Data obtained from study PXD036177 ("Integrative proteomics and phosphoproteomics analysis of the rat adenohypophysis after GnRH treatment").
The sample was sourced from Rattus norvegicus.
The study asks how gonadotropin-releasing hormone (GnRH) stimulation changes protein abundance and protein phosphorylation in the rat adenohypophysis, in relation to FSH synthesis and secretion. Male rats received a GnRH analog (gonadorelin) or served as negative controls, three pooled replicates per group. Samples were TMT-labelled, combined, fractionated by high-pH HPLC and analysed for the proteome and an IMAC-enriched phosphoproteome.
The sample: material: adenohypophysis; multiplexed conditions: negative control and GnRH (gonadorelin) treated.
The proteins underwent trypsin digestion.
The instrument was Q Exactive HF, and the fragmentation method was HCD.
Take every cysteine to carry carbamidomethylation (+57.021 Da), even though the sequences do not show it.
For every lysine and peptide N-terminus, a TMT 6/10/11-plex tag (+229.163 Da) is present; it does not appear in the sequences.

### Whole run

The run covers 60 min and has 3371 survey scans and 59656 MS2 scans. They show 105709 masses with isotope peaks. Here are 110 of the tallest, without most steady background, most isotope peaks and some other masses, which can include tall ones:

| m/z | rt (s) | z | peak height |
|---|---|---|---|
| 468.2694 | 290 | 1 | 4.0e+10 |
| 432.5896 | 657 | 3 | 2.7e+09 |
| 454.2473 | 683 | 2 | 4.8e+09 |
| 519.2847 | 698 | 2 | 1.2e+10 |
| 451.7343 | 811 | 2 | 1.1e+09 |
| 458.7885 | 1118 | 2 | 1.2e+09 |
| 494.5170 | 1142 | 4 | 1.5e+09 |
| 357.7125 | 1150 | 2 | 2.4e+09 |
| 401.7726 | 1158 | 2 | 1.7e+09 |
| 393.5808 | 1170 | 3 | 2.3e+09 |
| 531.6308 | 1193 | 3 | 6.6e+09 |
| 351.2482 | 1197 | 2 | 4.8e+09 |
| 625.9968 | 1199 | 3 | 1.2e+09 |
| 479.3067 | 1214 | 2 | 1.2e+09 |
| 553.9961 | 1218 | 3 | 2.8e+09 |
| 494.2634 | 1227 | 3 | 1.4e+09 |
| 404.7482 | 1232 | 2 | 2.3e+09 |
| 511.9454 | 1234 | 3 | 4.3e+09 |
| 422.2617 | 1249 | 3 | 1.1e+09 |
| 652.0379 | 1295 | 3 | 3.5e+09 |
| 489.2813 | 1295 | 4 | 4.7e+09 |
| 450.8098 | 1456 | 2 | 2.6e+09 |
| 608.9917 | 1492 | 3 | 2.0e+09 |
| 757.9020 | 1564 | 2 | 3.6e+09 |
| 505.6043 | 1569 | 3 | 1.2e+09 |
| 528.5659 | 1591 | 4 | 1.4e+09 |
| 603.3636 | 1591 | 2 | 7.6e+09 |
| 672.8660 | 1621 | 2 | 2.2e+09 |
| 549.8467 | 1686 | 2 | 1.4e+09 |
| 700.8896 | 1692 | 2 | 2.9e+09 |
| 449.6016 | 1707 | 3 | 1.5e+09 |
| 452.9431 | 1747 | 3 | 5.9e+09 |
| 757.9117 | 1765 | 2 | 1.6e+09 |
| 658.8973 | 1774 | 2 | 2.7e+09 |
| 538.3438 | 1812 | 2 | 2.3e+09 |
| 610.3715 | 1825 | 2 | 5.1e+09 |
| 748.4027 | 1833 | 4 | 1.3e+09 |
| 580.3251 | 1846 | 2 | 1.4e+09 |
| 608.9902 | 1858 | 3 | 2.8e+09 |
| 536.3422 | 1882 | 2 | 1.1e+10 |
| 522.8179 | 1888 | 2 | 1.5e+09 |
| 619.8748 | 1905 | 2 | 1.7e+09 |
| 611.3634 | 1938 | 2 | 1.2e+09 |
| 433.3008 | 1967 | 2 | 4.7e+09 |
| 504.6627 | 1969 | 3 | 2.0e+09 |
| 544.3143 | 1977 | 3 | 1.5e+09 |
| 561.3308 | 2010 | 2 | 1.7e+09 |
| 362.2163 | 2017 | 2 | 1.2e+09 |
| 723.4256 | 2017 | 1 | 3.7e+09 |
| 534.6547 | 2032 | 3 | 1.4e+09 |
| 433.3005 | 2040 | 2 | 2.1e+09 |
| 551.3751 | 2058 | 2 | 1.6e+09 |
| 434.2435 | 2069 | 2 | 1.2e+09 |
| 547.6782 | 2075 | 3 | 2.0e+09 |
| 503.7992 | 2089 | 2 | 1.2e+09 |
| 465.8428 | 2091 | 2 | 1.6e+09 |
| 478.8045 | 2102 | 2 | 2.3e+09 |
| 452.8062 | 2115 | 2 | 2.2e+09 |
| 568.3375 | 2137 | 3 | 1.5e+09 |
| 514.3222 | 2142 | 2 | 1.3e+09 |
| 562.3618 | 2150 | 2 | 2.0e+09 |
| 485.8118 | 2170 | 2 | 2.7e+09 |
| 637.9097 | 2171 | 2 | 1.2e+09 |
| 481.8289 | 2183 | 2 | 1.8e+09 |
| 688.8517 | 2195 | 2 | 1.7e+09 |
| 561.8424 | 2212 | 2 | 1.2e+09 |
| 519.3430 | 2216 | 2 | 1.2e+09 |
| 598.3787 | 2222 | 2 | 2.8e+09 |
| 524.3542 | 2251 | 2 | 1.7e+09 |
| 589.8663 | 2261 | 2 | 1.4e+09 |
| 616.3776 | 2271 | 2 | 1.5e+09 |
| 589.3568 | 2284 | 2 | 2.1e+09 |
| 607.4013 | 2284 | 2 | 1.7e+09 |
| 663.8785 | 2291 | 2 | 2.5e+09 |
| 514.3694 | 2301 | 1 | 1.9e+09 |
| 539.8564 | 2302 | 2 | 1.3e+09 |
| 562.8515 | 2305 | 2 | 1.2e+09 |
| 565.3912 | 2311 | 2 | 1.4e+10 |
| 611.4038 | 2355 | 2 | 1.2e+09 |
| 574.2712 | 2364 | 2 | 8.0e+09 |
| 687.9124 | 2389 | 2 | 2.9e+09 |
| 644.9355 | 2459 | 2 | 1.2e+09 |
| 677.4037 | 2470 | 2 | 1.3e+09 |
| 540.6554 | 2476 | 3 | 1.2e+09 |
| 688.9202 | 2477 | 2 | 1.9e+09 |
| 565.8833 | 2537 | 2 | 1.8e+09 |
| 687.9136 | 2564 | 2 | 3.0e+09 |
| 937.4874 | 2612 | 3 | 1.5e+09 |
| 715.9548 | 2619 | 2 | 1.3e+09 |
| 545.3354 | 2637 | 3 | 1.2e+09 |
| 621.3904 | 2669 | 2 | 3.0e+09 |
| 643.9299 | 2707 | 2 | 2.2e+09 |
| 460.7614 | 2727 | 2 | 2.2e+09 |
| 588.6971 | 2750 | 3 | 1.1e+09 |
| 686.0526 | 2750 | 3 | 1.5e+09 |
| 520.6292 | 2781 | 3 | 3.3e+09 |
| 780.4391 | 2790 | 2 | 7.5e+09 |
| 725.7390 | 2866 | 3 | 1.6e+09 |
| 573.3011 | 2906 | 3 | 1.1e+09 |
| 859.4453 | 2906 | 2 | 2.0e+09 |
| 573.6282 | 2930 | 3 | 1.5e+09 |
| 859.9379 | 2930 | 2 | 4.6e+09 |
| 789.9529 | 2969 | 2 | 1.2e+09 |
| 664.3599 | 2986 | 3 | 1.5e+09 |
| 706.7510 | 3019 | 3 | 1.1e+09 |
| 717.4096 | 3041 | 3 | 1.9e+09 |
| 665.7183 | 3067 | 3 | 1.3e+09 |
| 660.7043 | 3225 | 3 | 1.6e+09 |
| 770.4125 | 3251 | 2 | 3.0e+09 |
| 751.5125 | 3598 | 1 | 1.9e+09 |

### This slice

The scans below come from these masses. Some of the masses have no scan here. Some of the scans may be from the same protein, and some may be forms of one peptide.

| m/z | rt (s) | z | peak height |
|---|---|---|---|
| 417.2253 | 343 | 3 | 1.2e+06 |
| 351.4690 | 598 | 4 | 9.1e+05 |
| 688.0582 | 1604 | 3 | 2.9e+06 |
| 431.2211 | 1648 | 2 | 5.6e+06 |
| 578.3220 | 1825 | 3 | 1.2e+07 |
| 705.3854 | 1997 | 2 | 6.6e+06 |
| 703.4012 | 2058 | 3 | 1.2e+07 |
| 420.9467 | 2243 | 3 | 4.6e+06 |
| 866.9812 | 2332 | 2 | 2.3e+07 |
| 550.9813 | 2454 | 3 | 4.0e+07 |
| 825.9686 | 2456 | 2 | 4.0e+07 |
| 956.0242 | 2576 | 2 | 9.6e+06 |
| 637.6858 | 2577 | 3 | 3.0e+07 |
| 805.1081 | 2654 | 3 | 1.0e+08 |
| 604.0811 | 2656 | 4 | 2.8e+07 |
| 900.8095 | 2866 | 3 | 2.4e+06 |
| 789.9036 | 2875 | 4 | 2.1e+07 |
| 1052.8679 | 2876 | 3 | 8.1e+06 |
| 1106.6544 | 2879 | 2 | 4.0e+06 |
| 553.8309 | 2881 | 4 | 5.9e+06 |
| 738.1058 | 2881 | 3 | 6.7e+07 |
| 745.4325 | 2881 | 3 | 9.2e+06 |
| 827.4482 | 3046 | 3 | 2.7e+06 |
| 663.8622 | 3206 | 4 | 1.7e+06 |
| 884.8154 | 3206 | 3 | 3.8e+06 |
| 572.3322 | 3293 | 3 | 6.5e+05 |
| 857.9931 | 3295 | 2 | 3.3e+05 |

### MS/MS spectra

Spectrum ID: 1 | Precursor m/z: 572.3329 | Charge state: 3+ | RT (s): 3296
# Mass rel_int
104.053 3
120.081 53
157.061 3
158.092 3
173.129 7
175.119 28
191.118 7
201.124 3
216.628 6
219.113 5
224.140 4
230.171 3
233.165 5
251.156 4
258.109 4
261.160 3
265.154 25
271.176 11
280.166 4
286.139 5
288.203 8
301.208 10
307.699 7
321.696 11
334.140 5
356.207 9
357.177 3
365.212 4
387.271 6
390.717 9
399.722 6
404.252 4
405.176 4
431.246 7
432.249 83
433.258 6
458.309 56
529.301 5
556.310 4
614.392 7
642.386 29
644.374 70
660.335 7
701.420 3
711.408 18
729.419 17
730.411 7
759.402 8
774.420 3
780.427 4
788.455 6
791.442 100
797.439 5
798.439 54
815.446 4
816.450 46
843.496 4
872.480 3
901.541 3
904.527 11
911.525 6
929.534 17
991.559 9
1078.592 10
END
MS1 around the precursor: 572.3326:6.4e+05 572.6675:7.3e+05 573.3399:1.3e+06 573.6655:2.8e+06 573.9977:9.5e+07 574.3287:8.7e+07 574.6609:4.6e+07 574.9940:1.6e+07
Peak identities: {"y(1)-17": 158.092, "y(1)": 175.119, "intact tag": 230.171, "b(1)": 301.208, "b(5)": 660.335, "y(6)": 730.411, "b(6)": 759.402, "y(7)": 843.496, "b(7)": 872.480}
Proposed peptide: AACGAVLLAELLER
Certainty: 0.85
Competing matches: none

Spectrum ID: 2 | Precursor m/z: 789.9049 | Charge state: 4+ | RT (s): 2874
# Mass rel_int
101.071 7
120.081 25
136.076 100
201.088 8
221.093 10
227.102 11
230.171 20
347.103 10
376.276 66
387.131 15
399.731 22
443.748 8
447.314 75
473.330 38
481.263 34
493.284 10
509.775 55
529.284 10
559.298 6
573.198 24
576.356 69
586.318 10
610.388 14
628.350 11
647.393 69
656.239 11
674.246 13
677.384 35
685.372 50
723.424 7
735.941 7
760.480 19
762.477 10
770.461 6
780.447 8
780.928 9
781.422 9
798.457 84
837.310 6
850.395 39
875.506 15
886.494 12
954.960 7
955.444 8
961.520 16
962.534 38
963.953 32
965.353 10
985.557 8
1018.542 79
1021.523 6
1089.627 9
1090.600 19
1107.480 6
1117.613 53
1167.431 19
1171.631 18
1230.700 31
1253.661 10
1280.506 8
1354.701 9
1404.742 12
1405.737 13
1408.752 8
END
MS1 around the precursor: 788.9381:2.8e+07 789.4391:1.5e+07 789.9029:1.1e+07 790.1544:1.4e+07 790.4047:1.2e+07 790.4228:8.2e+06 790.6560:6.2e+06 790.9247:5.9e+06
Peak identities: {"immonium Q": 101.071, "immonium Y": 136.076, "AE internal": 201.088, "YG internal": 221.093, "PE internal": 227.102, "intact tag": 230.171, "ECG internal": 347.103, "y(1)": 376.276, "PEC internal": 387.131, "y(2)": 447.314, "b(3)": 529.284, "PECGE internal": 573.198, "y(3)": 576.356, "b(4)": 628.350, "y(4)": 647.393, "PECGET internal": 674.246, "b(5)": 685.372, "y(5)": 760.480, "a(6)": 770.461, "b(6)-18": 780.447, "b(6)": 798.457, "y(6)": 875.506, "y(15)-17^2": 955.444, "b(7)": 961.520, "y(7)": 962.534, "y(15)^2": 963.953, "b(8)": 1018.542, "y(8)": 1090.600, "b(9)": 1117.613, "b(10)": 1230.700, "y(9)": 1253.661, "y(10)": 1354.701}
Proposed peptide: SPDVGLYGVIPECGETYQSDLAEAK
Certainty: 0.99
Competing matches: none
Likely also present: LPPGEYVLVPSTFEPHK, charge 3, m/z 790.12; its peaks: y(3) 610.388, b(5) 723.424, b(6) 886.494, b(7) 985.557, y(8) 1171.631

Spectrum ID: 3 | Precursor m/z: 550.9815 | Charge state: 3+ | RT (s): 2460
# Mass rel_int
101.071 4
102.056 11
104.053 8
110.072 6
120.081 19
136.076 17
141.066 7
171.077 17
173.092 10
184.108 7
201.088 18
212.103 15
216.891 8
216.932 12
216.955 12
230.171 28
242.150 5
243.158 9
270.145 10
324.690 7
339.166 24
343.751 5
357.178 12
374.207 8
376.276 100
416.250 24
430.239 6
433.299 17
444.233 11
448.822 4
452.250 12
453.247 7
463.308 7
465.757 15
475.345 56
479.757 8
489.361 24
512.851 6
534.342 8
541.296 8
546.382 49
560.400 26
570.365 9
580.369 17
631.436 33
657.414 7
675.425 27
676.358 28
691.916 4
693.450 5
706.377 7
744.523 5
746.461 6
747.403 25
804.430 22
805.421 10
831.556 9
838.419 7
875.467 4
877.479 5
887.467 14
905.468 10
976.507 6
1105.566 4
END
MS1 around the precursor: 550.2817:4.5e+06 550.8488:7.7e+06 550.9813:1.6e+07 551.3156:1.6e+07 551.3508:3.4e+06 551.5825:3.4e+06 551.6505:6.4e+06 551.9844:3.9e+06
Peak identities: {"immonium E": 102.056, "immonium Y": 136.076, "TA internal": 173.092, "AE internal": 201.088, "intact tag": 230.171, "y(1)": 376.276, "b(1)": 416.250, "y(2)": 475.345, "y(3)": 546.382, "y(4)-18": 657.414, "y(4)": 675.425, "y(5)": 746.461, "b(4)": 747.403, "b(5)": 804.430, "a(6)": 877.479, "b(6)-18": 887.467, "b(6)": 905.468, "b(7)": 976.507}
Proposed peptide: WPYAGTAEAVK
Certainty: 0.99
Competing matches: none

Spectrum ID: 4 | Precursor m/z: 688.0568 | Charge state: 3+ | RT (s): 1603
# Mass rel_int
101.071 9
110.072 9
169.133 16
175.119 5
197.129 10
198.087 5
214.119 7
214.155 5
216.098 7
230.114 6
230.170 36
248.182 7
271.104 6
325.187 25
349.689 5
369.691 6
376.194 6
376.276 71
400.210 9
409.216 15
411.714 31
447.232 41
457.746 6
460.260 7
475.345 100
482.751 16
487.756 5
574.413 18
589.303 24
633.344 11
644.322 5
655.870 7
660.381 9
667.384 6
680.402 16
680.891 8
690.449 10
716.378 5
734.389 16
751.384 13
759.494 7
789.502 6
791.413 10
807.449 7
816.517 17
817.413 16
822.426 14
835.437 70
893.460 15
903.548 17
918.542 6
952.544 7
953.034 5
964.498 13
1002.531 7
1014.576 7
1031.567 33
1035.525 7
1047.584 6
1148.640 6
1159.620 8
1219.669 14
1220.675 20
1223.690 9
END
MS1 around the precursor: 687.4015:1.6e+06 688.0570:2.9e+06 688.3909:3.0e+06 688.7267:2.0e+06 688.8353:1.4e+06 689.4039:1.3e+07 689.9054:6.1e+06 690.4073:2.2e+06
Peak identities: {"immonium Q": 101.071, "PV-28 internal": 169.133, "PV internal": 197.129, "NT-18 internal": 198.087, "NV internal": 214.119, "NT internal": 216.098, "intact tag": 230.170, "PVQ internal": 325.187, "y(1)": 376.276, "y(2)": 475.345, "y(3)": 574.413, "b(4)": 633.344, "b(5)-18": 716.378, "b(5)": 734.389, "y(5)": 759.494, "y(6)": 816.517, "b(6)": 835.437, "y(7)": 903.548, "y(8)-17": 1014.576, "b(8)": 1031.567, "b(9)": 1159.620}
Proposed peptide: SNTTTTPVQSGANVVK
Certainty: 0.99
Competing matches: none

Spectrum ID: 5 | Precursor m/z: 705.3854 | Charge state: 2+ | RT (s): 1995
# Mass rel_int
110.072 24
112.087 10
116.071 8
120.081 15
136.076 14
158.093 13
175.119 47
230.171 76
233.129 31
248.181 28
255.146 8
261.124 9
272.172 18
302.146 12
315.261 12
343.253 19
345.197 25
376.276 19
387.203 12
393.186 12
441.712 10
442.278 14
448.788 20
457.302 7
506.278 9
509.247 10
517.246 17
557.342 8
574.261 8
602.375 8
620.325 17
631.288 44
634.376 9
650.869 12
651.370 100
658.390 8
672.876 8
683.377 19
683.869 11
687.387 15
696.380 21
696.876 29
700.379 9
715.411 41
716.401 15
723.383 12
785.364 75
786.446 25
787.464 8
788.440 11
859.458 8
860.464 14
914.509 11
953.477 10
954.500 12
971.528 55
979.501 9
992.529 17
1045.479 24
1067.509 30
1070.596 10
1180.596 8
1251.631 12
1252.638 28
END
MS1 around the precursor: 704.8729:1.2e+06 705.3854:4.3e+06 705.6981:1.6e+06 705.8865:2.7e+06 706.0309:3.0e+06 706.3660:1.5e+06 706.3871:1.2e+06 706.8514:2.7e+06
Peak identities: {"immonium R-17": 112.087, "immonium F": 120.081, "y(1)-17": 158.093, "y(1)": 175.119, "intact tag": 230.171, "y(3)-17": 302.146, "a(1)": 315.261, "b(1)": 343.253, "b(2)": 457.302, "b(4)": 687.387, "p-18^2": 696.380, "p-17^2": 696.876, "y(7)": 723.383, "b(5)": 788.440, "y(9)": 953.477, "b(7)": 992.529, "y(10)": 1067.509}
Proposed peptide: LNTETFGVSGR
Certainty: 0.99
Competing matches: none

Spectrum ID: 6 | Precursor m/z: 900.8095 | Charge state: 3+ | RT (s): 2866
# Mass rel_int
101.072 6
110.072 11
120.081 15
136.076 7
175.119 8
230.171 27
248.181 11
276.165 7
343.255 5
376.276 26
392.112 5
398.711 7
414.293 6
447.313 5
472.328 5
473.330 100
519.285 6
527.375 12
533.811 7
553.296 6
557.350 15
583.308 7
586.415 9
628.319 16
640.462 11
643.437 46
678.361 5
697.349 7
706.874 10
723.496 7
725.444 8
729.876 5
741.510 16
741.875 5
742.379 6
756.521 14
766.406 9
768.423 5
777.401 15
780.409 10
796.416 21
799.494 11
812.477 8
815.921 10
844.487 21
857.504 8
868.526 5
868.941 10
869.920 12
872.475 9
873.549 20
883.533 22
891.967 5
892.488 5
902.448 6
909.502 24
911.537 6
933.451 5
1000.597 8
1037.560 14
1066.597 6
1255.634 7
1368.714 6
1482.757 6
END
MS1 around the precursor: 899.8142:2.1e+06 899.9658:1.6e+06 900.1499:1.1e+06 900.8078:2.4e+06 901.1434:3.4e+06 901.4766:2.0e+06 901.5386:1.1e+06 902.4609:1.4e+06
Peak identities: {"immonium Q": 101.072, "immonium H": 110.072, "intact tag": 230.171, "y(1)": 376.276, "M(+15.99)DE internal": 392.112, "b(5)^2": 398.711, "y(2)": 473.330, "b(7)^2": 519.285, "b(3)": 583.308, "y(3)": 586.415, "b(8)^2": 628.319, "y(4)": 643.437, "b(4)": 697.349, "b(10)^2": 741.875, "b(10)^2 isotope": 742.379, "y(5)": 756.521, "a(5)": 768.423, "b(11)^2": 777.401, "b(5)": 796.416, "b(6)": 909.502, "y(7)": 1000.597, "b(7)": 1037.560, "b(8)": 1255.634, "b(9)": 1368.714, "b(10)": 1482.757}
Proposed peptide: HTDNVIQW(+31.99)LNAM(+15.99)DEIGLPK
Certainty: 0.90
Competing matches: none

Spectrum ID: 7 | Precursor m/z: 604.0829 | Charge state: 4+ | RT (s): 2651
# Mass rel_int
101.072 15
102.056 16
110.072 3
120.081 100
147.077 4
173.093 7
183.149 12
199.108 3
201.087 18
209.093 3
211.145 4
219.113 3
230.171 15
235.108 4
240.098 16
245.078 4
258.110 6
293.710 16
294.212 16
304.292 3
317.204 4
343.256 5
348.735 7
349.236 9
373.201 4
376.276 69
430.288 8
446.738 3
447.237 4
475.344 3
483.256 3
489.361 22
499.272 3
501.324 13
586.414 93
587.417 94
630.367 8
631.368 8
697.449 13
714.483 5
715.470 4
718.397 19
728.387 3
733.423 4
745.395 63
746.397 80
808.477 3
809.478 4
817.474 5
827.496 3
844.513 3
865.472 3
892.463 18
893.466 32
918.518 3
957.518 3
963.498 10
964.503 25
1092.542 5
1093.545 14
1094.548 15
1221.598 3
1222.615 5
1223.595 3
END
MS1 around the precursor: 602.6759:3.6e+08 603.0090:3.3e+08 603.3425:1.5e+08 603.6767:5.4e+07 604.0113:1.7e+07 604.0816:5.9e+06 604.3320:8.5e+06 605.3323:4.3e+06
Peak identities: {"immonium Q": 101.072, "immonium E": 102.056, "immonium H": 110.072, "intact tag": 230.171, "b(1)": 343.256, "y(1)": 376.276, "y(2)": 475.344, "y(11)^3": 499.272, "b(4)": 718.397, "y(4)": 733.423, "b(5)": 817.474, "b(6)": 918.518, "y(6)": 957.518}
Proposed peptide: LPYDVTPEQALSHEEVK
Certainty: 0.90
Competing matches: none

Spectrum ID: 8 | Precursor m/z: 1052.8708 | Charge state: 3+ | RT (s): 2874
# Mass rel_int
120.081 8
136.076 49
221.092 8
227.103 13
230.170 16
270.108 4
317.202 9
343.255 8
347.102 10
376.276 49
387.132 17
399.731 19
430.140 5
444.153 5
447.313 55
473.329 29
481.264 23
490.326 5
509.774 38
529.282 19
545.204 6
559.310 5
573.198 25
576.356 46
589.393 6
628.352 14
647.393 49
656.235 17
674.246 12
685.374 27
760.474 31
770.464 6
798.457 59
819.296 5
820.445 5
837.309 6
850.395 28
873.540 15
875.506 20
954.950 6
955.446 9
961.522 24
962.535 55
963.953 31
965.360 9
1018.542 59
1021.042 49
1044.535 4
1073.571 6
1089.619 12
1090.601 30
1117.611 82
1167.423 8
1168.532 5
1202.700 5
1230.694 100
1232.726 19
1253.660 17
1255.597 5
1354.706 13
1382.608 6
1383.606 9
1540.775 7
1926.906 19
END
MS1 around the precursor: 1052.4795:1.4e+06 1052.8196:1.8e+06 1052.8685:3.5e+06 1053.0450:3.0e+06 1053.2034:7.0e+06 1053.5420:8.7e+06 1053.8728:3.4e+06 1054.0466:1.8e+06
The same neutral mass as scan 2, at another charge and at about the same time. The peaks in common include scan 2's y(4), y(5), y(6), y(7), y(8), y(9), y(10) and y(15)^2.
Peak identities: {"immonium Y": 136.076, "YG internal": 221.092, "PE internal": 227.103, "intact tag": 230.170, "b(1)": 317.202, "ECG internal": 347.102, "y(1)": 376.276, "PEC internal": 387.132, "PECG internal": 444.153, "y(2)": 447.313, "b(3)": 529.282, "PECGE internal": 573.198, "y(3)": 576.356, "b(4)": 628.352, "y(4)": 647.393, "PECGET internal": 674.246, "b(5)": 685.374, "y(5)": 760.474, "a(6)": 770.464, "b(6)": 798.457, "y(6)": 875.506, "y(15)-18^2": 954.950, "y(15)-17^2": 955.446, "b(7)": 961.522, "y(7)": 962.535, "y(15)^2": 963.953, "b(8)": 1018.542, "y(8)-17": 1073.571, "a(9)": 1089.619, "y(8)": 1090.601, "b(9)": 1117.611, "a(10)": 1202.700, "b(10)": 1230.694, "y(9)": 1253.660, "y(10)": 1354.706, "y(12)": 1540.775, "y(15)": 1926.906}
Proposed peptide: SPDVGLYGVIPECGETYQSDLAEAK
Certainty: 0.99
Competing matches: none

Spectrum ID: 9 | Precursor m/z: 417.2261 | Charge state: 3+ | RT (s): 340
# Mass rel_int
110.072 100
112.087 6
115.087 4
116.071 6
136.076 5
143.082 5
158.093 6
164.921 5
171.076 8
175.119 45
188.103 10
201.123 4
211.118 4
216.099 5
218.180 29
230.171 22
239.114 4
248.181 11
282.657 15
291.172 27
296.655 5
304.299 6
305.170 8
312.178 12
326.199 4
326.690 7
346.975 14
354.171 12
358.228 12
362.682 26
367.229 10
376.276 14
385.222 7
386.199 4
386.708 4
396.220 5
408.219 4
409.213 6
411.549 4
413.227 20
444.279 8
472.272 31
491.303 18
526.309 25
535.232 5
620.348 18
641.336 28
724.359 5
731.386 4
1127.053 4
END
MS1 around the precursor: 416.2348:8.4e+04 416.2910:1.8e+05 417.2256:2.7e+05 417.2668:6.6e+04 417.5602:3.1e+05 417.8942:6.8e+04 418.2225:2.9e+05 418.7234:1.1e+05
Peak identities: {"immonium H": 110.072, "immonium R-17": 112.087, "y(1)-17": 158.093, "y(1)": 175.119, "TH-28 internal": 211.118, "intact tag": 230.171, "TH internal": 239.114, "b(3)-17^2": 296.655, "b(3)^2": 305.170, "y(2)": 312.178, "b(4)-17^2": 354.171, "b(1)": 358.228, "b(4)^2": 362.682, "p-17^3": 411.549, "y(3)": 413.227, "a(2)": 444.279, "b(2)": 472.272, "y(4)": 526.309, "y(5)": 641.336, "b(4)": 724.359}
Proposed peptide: QNHDLTHR
Certainty: 0.99
Competing matches: none

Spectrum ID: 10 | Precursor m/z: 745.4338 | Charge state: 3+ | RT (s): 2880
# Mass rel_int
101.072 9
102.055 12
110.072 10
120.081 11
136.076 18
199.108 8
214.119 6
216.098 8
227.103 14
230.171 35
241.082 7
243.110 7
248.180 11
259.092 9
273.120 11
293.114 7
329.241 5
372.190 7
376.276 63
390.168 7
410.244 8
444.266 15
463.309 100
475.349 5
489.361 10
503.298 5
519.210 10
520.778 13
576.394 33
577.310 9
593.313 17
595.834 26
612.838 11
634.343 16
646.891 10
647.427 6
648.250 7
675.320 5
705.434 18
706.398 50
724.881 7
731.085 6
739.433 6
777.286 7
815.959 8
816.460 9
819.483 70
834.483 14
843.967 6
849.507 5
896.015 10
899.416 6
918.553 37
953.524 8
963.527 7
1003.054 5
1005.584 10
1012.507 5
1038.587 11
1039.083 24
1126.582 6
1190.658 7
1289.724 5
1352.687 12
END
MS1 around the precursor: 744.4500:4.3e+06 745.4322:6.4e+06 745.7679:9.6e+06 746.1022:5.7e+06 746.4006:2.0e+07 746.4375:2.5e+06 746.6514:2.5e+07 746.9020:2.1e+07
Peak identities: none
Proposed peptide: no confident match

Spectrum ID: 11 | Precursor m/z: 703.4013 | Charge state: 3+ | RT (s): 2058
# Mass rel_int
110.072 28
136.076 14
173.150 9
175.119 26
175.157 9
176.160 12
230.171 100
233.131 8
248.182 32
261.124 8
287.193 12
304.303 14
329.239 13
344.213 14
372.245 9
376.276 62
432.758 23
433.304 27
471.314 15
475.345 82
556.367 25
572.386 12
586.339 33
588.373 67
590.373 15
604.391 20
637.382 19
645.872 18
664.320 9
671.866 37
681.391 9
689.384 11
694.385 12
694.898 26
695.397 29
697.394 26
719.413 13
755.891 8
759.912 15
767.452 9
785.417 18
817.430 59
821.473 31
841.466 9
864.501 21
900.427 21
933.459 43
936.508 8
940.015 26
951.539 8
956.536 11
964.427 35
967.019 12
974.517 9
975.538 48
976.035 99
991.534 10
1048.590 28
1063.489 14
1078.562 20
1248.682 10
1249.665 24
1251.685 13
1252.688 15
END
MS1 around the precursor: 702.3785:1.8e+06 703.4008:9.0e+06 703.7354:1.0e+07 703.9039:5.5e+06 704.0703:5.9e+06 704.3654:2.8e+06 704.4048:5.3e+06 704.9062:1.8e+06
Peak identities: {"intact tag": 230.171, "b(1)": 287.193, "b(2)": 344.213, "y(1)": 376.276, "y(2)": 475.345, "y(6)^2": 588.373, "y(3)": 590.373, "y(7)-17^2": 637.382, "b(5)": 689.384, "b(9)^2": 695.397, "p-18^3": 697.394, "y(4)": 719.413, "b(10)^2": 759.912, "b(11)^2": 817.430, "b(7)": 933.459}
Proposed peptide: GGPFTEDKVEDVK
Certainty: 0.99
Competing matches: none
Likely also present: M(+15.99)DATANDVPSPYEVK, charge 3, m/z 704.36; its peaks: y(3) 604.391, b(4) 664.320, y(4) 767.452, y(5) 864.501, y(6) 951.539, b(7) 964.427, y(7) 1048.590, b(8) 1063.489

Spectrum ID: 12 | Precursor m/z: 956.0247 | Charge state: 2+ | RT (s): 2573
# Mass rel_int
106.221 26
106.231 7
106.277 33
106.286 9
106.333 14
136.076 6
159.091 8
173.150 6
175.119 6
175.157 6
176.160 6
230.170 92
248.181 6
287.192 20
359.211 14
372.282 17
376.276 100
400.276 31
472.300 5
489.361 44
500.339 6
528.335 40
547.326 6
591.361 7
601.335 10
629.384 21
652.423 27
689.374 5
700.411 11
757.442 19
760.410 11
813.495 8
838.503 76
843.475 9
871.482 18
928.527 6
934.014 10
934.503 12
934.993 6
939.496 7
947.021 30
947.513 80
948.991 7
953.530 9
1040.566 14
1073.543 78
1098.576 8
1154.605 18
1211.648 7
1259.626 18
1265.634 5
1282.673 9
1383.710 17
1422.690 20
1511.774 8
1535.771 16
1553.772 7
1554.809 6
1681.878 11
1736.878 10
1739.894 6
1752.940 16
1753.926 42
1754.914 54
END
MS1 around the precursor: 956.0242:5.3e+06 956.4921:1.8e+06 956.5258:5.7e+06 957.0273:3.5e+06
Peak identities: {"immonium Y": 136.076, "immonium W": 159.091, "intact tag": 230.170, "b(1)": 287.192, "a(2)": 372.282, "y(1)": 376.276, "b(2)": 400.276, "y(2)": 489.361, "a(3)": 500.339, "b(3)": 528.335, "b(4)": 629.384, "y(3)": 652.423, "b(5)": 757.442, "y(4)": 838.503, "b(6)": 871.482, "p-18^2": 947.021, "p-17^2": 947.513, "y(5)": 953.530, "y(6)": 1040.566, "b(8)": 1073.543, "y(7)": 1154.605, "b(9)": 1259.626, "y(8)-17": 1265.634, "y(8)": 1282.673, "y(9)": 1383.710, "b(10)": 1422.690, "y(10)": 1511.774, "b(11)": 1535.771}
Proposed peptide: GLQTQNSDWYLK
Certainty: 0.99
Competing matches: none

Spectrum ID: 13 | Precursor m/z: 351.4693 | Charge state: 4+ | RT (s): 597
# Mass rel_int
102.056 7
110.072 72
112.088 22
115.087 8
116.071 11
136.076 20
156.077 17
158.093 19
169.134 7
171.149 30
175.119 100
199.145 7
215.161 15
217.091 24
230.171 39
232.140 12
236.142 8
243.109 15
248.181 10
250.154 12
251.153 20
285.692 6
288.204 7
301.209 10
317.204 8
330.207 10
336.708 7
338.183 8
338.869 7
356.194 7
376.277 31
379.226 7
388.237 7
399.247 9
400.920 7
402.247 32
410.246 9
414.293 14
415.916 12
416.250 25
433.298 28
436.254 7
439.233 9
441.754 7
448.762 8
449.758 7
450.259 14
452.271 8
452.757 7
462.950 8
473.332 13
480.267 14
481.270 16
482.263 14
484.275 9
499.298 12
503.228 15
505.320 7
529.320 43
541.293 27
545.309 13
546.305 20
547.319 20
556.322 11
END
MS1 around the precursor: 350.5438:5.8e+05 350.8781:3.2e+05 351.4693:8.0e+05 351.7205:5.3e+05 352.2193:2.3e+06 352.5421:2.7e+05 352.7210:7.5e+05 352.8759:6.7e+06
Peak identities: {"immonium E": 102.056, "immonium R-17": 112.088, "y(1)-17": 158.093, "y(1)": 175.119, "intact tag": 230.171, "b(4)^2": 379.226, "y(4)^2": 388.237, "b(5)^2": 436.254, "y(5)^2": 452.757}
Proposed peptide: LREENKR
Certainty: 0.90
Competing matches: none

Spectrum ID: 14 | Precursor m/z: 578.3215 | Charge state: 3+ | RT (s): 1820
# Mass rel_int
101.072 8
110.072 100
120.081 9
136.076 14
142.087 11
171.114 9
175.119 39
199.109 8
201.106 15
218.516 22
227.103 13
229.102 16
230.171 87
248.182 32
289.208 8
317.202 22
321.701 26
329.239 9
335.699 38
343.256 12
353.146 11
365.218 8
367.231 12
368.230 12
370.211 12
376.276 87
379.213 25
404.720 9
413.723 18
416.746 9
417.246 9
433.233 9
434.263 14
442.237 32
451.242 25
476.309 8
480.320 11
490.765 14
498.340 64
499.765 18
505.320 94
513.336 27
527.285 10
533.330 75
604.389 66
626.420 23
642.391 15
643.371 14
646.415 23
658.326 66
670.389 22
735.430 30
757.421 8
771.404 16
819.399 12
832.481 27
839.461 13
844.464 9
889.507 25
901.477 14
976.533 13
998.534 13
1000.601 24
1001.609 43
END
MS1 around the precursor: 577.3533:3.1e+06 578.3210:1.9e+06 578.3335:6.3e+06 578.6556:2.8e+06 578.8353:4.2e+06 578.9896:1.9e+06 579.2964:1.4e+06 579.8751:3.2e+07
Peak identities: {"immonium H": 110.072, "immonium F": 120.081, "PM-28 internal": 201.106, "PM internal": 229.102, "intact tag": 230.171, "b(1)": 329.239, "b(4)^2": 335.699, "b(5)-18^2": 370.211, "y(1)": 376.276, "b(5)^2": 379.213, "b(6)-18^2": 413.723, "y(5)^2": 416.746, "y(5)^2 isotope": 417.246, "b(7)-18^2": 442.237, "b(7)^2": 451.242, "b(2)": 476.309, "b(8)-18^2": 490.765, "b(8)^2": 499.765, "y(2)": 505.320, "b(3)": 533.330, "y(3)": 604.389, "a(4)": 642.391, "b(4)": 670.389, "y(4)": 735.430, "b(5)": 757.421, "y(5)": 832.481, "b(6)": 844.464, "y(6)": 889.507, "b(7)": 901.477, "y(7)": 976.533, "b(8)": 998.534}
Proposed peptide: VFGHSSGPMVEK
Certainty: 0.99
Competing matches: none

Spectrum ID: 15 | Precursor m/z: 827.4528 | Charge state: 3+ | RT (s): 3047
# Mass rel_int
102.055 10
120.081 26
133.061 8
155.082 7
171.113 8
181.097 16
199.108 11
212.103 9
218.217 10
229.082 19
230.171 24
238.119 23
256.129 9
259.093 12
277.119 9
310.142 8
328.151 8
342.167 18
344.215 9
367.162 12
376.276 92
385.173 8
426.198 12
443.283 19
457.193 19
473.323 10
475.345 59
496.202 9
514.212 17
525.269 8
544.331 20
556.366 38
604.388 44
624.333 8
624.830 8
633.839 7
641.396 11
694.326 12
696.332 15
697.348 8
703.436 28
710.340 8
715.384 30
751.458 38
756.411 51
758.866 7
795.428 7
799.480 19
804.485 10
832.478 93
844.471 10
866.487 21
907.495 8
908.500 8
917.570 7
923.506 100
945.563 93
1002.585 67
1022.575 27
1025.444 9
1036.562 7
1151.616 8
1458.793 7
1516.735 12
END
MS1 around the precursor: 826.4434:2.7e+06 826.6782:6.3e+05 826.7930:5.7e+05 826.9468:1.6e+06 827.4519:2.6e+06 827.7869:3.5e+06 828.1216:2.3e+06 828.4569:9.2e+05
Peak identities: {"immonium E": 102.055, "immonium F": 120.081, "GP internal": 155.082, "IG internal": 171.113, "PT-18 internal": 181.097, "PT internal": 199.108, "intact tag": 230.171, "GPT-18 internal": 238.119, "GPT internal": 256.129, "EE internal": 259.093, "FE internal": 277.119, "PTE-18 internal": 310.142, "PTE internal": 328.151, "b(1)": 344.215, "y(1)": 376.276, "GPTE internal": 385.173, "b(2)": 443.283, "PTEE internal": 457.193, "y(2)": 475.345, "b(3)": 556.366, "y(3)": 604.388, "b(4)": 703.436, "y(4)": 751.458, "a(5)": 804.485, "b(5)": 832.478, "y(5)": 866.487, "a(6)": 917.570, "y(6)": 923.506, "b(6)": 945.563, "b(7)": 1002.585, "y(7)": 1022.575, "y(8)": 1151.616}
Proposed peptide: NVIFEIGPTEEVGDFEVK
Certainty: 0.99
Competing matches: none

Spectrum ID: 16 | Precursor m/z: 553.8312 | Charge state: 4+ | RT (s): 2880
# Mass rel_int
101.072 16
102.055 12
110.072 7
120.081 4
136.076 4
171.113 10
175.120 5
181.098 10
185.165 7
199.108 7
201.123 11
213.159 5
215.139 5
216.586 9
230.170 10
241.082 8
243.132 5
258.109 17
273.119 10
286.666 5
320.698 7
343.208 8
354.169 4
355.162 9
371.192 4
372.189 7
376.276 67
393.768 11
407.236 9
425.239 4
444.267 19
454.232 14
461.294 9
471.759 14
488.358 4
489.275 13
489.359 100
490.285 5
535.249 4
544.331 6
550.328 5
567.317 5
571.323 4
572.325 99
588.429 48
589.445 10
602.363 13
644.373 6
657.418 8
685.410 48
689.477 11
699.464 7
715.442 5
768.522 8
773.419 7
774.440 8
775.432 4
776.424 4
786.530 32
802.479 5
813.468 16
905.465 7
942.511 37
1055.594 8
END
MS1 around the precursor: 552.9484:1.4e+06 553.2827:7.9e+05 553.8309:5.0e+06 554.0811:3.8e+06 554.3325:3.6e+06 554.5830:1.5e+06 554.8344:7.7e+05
Peak identities: {"immonium Q": 101.072, "immonium E": 102.055, "PT-28 internal": 171.113, "PT-18 internal": 181.098, "IV-28 internal": 185.165, "PT internal": 199.108, "VT internal": 201.123, "IV internal": 213.159, "EI-28 internal": 215.139, "intact tag": 230.170, "EI internal": 243.132, "QE internal": 258.109, "TGN internal": 273.119, "IQE internal": 371.192, "VTGN internal": 372.189, "y(1)": 376.276, "y(5)^2": 393.768, "b(2)": 444.267, "y(2)": 489.359, "a(3)": 544.331, "b(3)": 572.325, "y(3)": 588.429, "a(4)": 657.418, "b(4)": 685.410, "y(4)": 689.477, "y(5)-18": 768.522, "y(5)": 786.530, "b(5)": 813.468, "b(6)": 942.511, "b(7)": 1055.594}
Proposed peptide: VDQIQEIVTGNPTVIK
Certainty: 0.99
Competing matches: none

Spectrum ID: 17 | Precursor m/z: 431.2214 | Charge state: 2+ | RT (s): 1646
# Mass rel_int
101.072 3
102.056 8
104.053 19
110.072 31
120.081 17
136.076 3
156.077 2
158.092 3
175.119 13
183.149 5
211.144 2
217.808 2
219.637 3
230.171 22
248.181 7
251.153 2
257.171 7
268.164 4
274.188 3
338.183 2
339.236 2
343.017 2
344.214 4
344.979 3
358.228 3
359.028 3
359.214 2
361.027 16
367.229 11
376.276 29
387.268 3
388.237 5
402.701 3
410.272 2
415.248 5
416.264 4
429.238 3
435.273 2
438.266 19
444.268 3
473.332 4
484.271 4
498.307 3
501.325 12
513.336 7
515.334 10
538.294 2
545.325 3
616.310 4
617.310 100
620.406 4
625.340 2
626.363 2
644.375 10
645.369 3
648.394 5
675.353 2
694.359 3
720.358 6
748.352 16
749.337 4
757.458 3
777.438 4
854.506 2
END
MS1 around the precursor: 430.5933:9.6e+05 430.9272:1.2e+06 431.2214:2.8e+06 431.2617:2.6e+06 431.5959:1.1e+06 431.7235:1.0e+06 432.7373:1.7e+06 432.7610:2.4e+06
Peak identities: none
Proposed peptide: unassigned

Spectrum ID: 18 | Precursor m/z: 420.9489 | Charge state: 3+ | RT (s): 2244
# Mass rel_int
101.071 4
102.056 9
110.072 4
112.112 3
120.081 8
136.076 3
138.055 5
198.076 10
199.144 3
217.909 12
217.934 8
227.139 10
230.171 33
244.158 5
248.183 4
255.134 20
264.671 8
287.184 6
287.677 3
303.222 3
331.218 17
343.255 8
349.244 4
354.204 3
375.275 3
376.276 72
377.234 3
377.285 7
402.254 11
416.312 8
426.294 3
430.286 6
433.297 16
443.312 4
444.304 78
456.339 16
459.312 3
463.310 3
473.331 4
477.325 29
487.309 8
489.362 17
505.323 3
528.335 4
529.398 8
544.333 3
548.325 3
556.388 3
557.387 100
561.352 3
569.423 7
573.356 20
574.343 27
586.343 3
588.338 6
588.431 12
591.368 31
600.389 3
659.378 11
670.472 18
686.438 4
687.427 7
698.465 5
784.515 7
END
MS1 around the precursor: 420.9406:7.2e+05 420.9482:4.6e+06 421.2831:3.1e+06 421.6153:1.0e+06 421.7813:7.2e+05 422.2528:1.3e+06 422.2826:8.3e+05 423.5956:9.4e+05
Peak identities: {"intact tag": 230.171, "y(3)-18^2": 287.184, "y(3)-17^2": 287.677, "a(1)": 303.222, "b(1)": 331.218, "y(1)": 376.276, "a(2)": 416.312, "b(2)-18": 426.294, "b(2)": 444.304, "y(2)-18": 459.312, "y(2)": 477.325, "a(3)": 529.398, "b(3)": 557.387, "y(3)-18": 573.356, "y(3)-17": 574.343, "y(3)": 591.368, "b(4)": 670.472, "y(4)-18": 686.438, "y(4)-17": 687.427, "b(5)": 784.515}
Proposed peptide: TILLNTK
Certainty: 0.90
Competing matches: none

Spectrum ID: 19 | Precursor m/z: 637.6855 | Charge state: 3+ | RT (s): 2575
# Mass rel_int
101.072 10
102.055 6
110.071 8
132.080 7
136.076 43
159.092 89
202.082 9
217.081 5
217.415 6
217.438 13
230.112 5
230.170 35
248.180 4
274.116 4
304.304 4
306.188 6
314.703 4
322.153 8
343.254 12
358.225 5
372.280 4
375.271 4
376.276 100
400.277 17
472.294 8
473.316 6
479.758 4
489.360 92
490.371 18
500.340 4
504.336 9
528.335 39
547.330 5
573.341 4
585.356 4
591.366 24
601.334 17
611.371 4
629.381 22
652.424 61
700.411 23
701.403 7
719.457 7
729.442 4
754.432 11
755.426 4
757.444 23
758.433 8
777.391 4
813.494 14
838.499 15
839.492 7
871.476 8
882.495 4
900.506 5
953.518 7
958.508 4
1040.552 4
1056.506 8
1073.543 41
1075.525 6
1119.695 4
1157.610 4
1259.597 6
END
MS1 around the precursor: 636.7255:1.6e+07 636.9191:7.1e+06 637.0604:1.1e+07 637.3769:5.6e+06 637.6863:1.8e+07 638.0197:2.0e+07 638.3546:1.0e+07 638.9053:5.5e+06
The same neutral mass as scan 12, at another charge and at about the same time. Shared peaks include that scan's b(6), b(8), y(1), y(2), y(3), y(4), y(5) and y(6).
Peak identities: {"immonium Q": 101.072, "immonium Y": 136.076, "immonium W": 159.092, "NS internal": 202.082, "QT internal": 230.112, "intact tag": 230.170, "a(2)": 372.280, "y(1)": 376.276, "b(2)": 400.277, "y(2)": 489.360, "a(3)": 500.340, "b(3)": 528.335, "b(4)-18": 611.371, "b(4)": 629.381, "y(3)": 652.424, "a(5)": 729.442, "b(5)": 757.444, "y(4)": 838.499, "b(6)": 871.476, "y(5)": 953.518, "b(7)": 958.508, "y(6)": 1040.552, "b(8)-17": 1056.506, "b(8)": 1073.543, "b(9)": 1259.597}
Proposed peptide: GLQTQNSDWYLK
Certainty: 0.98
Competing matches: none

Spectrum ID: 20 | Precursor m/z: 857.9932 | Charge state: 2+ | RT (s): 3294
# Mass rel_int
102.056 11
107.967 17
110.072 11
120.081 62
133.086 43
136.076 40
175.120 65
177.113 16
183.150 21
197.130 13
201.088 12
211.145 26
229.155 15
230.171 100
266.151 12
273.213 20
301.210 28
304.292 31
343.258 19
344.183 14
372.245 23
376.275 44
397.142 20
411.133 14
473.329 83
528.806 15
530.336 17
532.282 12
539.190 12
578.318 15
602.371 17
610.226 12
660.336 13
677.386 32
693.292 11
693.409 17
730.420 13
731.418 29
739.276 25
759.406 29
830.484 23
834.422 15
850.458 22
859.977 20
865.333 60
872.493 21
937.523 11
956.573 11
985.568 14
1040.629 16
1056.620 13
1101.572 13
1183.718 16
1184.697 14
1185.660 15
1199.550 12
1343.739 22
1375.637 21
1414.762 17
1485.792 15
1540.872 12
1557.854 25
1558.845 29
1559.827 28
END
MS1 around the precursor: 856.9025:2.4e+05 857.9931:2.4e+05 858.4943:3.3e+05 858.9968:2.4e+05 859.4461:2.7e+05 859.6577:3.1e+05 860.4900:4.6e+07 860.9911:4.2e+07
The same neutral mass as scan 1, at another charge and at about the same time. The peaks in common include scan 1's b(1), b(5), b(6), b(7), y(1) and y(6).
Peak identities: {"immonium E": 102.056, "y(1)": 175.120, "intact tag": 230.171, "a(1)": 273.213, "b(1)": 301.210, "b(2)": 372.245, "y(4)": 530.336, "b(3)": 532.282, "b(5)": 660.336, "y(6)": 730.420, "b(6)": 759.406, "b(7)": 872.493, "y(8)": 956.573, "b(8)": 985.568, "b(9)": 1056.620, "y(11)": 1183.718, "b(10)": 1185.660, "y(12)": 1343.739, "y(13)": 1414.762, "b(13)": 1540.872}
Proposed peptide: AACGAVLLAELLER
Certainty: 0.99
Competing matches: none

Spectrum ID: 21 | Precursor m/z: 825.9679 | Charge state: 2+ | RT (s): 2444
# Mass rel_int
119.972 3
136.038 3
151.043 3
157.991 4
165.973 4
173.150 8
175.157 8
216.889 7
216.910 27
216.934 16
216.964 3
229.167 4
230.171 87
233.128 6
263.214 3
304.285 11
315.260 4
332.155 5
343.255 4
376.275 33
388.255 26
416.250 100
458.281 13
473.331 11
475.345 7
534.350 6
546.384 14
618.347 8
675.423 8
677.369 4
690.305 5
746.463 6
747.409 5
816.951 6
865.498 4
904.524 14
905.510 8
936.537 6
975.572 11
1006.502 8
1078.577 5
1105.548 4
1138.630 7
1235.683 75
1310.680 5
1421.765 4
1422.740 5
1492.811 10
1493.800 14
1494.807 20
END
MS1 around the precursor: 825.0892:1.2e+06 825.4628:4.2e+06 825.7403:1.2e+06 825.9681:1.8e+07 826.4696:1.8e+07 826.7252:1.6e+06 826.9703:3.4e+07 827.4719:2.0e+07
The same neutral mass as scan 3, at another charge and at about the same time. Shared peaks include scan 3's b(1), b(4), y(1), y(2), y(3), y(4) and y(5).
Peak identities: {"intact tag": 230.171, "y(1)": 376.275, "a(1)": 388.255, "b(1)": 416.250, "y(2)": 475.345, "y(3)": 546.384, "y(10)^2": 618.347, "y(4)": 675.423, "y(5)": 746.463, "b(4)": 747.409, "p-18^2": 816.951, "y(7)": 904.524, "y(8)": 975.572, "b(8)": 1105.548, "y(9)": 1138.630, "y(10)": 1235.683}
Proposed peptide: WPYAGTAEAVK
Certainty: 0.99
Competing matches: none

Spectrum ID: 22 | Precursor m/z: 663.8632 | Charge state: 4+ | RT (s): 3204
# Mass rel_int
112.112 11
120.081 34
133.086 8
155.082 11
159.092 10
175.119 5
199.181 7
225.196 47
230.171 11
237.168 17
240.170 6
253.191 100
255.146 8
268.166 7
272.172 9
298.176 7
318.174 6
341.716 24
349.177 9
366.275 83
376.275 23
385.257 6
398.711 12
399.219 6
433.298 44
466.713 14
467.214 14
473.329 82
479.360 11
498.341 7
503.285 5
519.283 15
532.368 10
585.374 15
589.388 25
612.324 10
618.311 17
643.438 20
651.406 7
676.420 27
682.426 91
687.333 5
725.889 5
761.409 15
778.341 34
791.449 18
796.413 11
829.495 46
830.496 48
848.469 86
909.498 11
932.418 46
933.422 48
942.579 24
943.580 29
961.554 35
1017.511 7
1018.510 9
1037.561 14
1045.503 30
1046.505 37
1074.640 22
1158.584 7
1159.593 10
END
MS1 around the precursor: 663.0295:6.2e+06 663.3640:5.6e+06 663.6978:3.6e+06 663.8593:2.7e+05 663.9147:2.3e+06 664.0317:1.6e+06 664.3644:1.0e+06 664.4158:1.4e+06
Against scan 6, this peptide measures about 47.98 Da lighter. Recurring here: that scan's b(5), b(5)^2, b(6), b(7), b(7)^2, y(1), y(2) and y(4).
Peak identities: {"immonium W": 159.092, "intact tag": 230.171, "y(2)^2": 237.168, "b(4)^2": 349.177, "y(1)": 376.275, "b(5)^2": 398.711, "y(2)": 473.329, "b(7)^2": 519.283, "b(8)^2": 612.324, "y(4)": 643.438, "b(10)^2": 725.889, "b(11)^2": 761.409, "b(5)": 796.413, "b(6)": 909.498, "b(7)": 1037.561}
Proposed peptide: HTDNVIQWLNAMDEIGLPK
Certainty: 0.99
Competing matches: none

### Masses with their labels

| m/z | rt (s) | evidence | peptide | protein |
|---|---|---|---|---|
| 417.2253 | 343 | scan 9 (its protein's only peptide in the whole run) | QNHDLTHR | Ashwin (Q5RJT0) (rests on one peptide) |
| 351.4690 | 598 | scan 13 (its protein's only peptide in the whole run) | LREENKR | Nedd1 (rests on one peptide) |
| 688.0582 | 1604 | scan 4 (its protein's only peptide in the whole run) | SNTTTTPVQSGANVVK | Sp2 (rests on one peptide) |
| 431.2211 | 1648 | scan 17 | unlabelled | - |
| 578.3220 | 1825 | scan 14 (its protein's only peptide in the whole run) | VFGHSSGPMVEK | Fundc1 (rests on one peptide) |
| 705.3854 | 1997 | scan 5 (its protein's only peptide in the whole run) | LNTETFGVSGR | Lsm14b (rests on one peptide) |
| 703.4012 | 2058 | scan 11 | GGPFTEDKVEDVK | Slc15a4 |
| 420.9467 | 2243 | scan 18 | TILLNTK | Iqgap1 |
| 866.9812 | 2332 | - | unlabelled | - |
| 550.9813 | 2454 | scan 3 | WPYAGTAEAVK | ES1 protein homolog, mitochondrial (P56571) |
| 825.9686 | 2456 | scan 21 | WPYAGTAEAVK | ES1 protein homolog, mitochondrial (P56571) |
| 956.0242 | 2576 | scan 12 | GLQTQNSDWYLK | Iqgap1 |
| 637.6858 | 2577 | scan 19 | GLQTQNSDWYLK | Iqgap1 |
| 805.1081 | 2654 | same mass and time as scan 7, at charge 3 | LPYDVTPEQALSHEEVK | Iqgap1 |
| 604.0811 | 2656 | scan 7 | LPYDVTPEQALSHEEVK | Iqgap1 |
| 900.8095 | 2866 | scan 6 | HTDNVIQW(+31.99)LNAM(+15.99)DEIGLPK | Iqgap1 |
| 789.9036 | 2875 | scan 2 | SPDVGLYGVIPECGETYQSDLAEAK | Iqgap1 |
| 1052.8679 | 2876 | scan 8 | SPDVGLYGVIPECGETYQSDLAEAK | Iqgap1 |
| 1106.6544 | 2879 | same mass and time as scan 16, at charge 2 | VDQIQEIVTGNPTVIK | Iqgap1 |
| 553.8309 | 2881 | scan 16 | VDQIQEIVTGNPTVIK | Iqgap1 |
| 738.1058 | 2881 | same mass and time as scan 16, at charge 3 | VDQIQEIVTGNPTVIK | Iqgap1 |
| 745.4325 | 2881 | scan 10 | unlabelled | - |
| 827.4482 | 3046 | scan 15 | NVIFEIGPTEEVGDFEVK | Iqgap1 |
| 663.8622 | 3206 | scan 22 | HTDNVIQWLNAMDEIGLPK | Iqgap1 |
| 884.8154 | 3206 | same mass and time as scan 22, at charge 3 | HTDNVIQWLNAMDEIGLPK | Iqgap1 |
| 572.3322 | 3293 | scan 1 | AACGAVLLAELLER | Slc15a4 |
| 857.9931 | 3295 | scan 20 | AACGAVLLAELLER | Slc15a4 |

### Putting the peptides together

- Scans 1, 11 and 20: 2 peptides of Solute carrier family 15 member 4 (Slc15a4, O09014). These scans cover residues 26-39 and 303-315 of its 572 residues.
- Scans 2, 6, 7, 8, 12, 15, 16, 18, 19 and 22: 7 peptides of IQ motif containing GTPase activating protein 1 (Iqgap1, A0A8I6AJK7). These scans cover residues 231-249, 456-467, 767-791, 1157-1172, 1231-1247, 1502-1508 and 1706-1723 of its 1776 residues.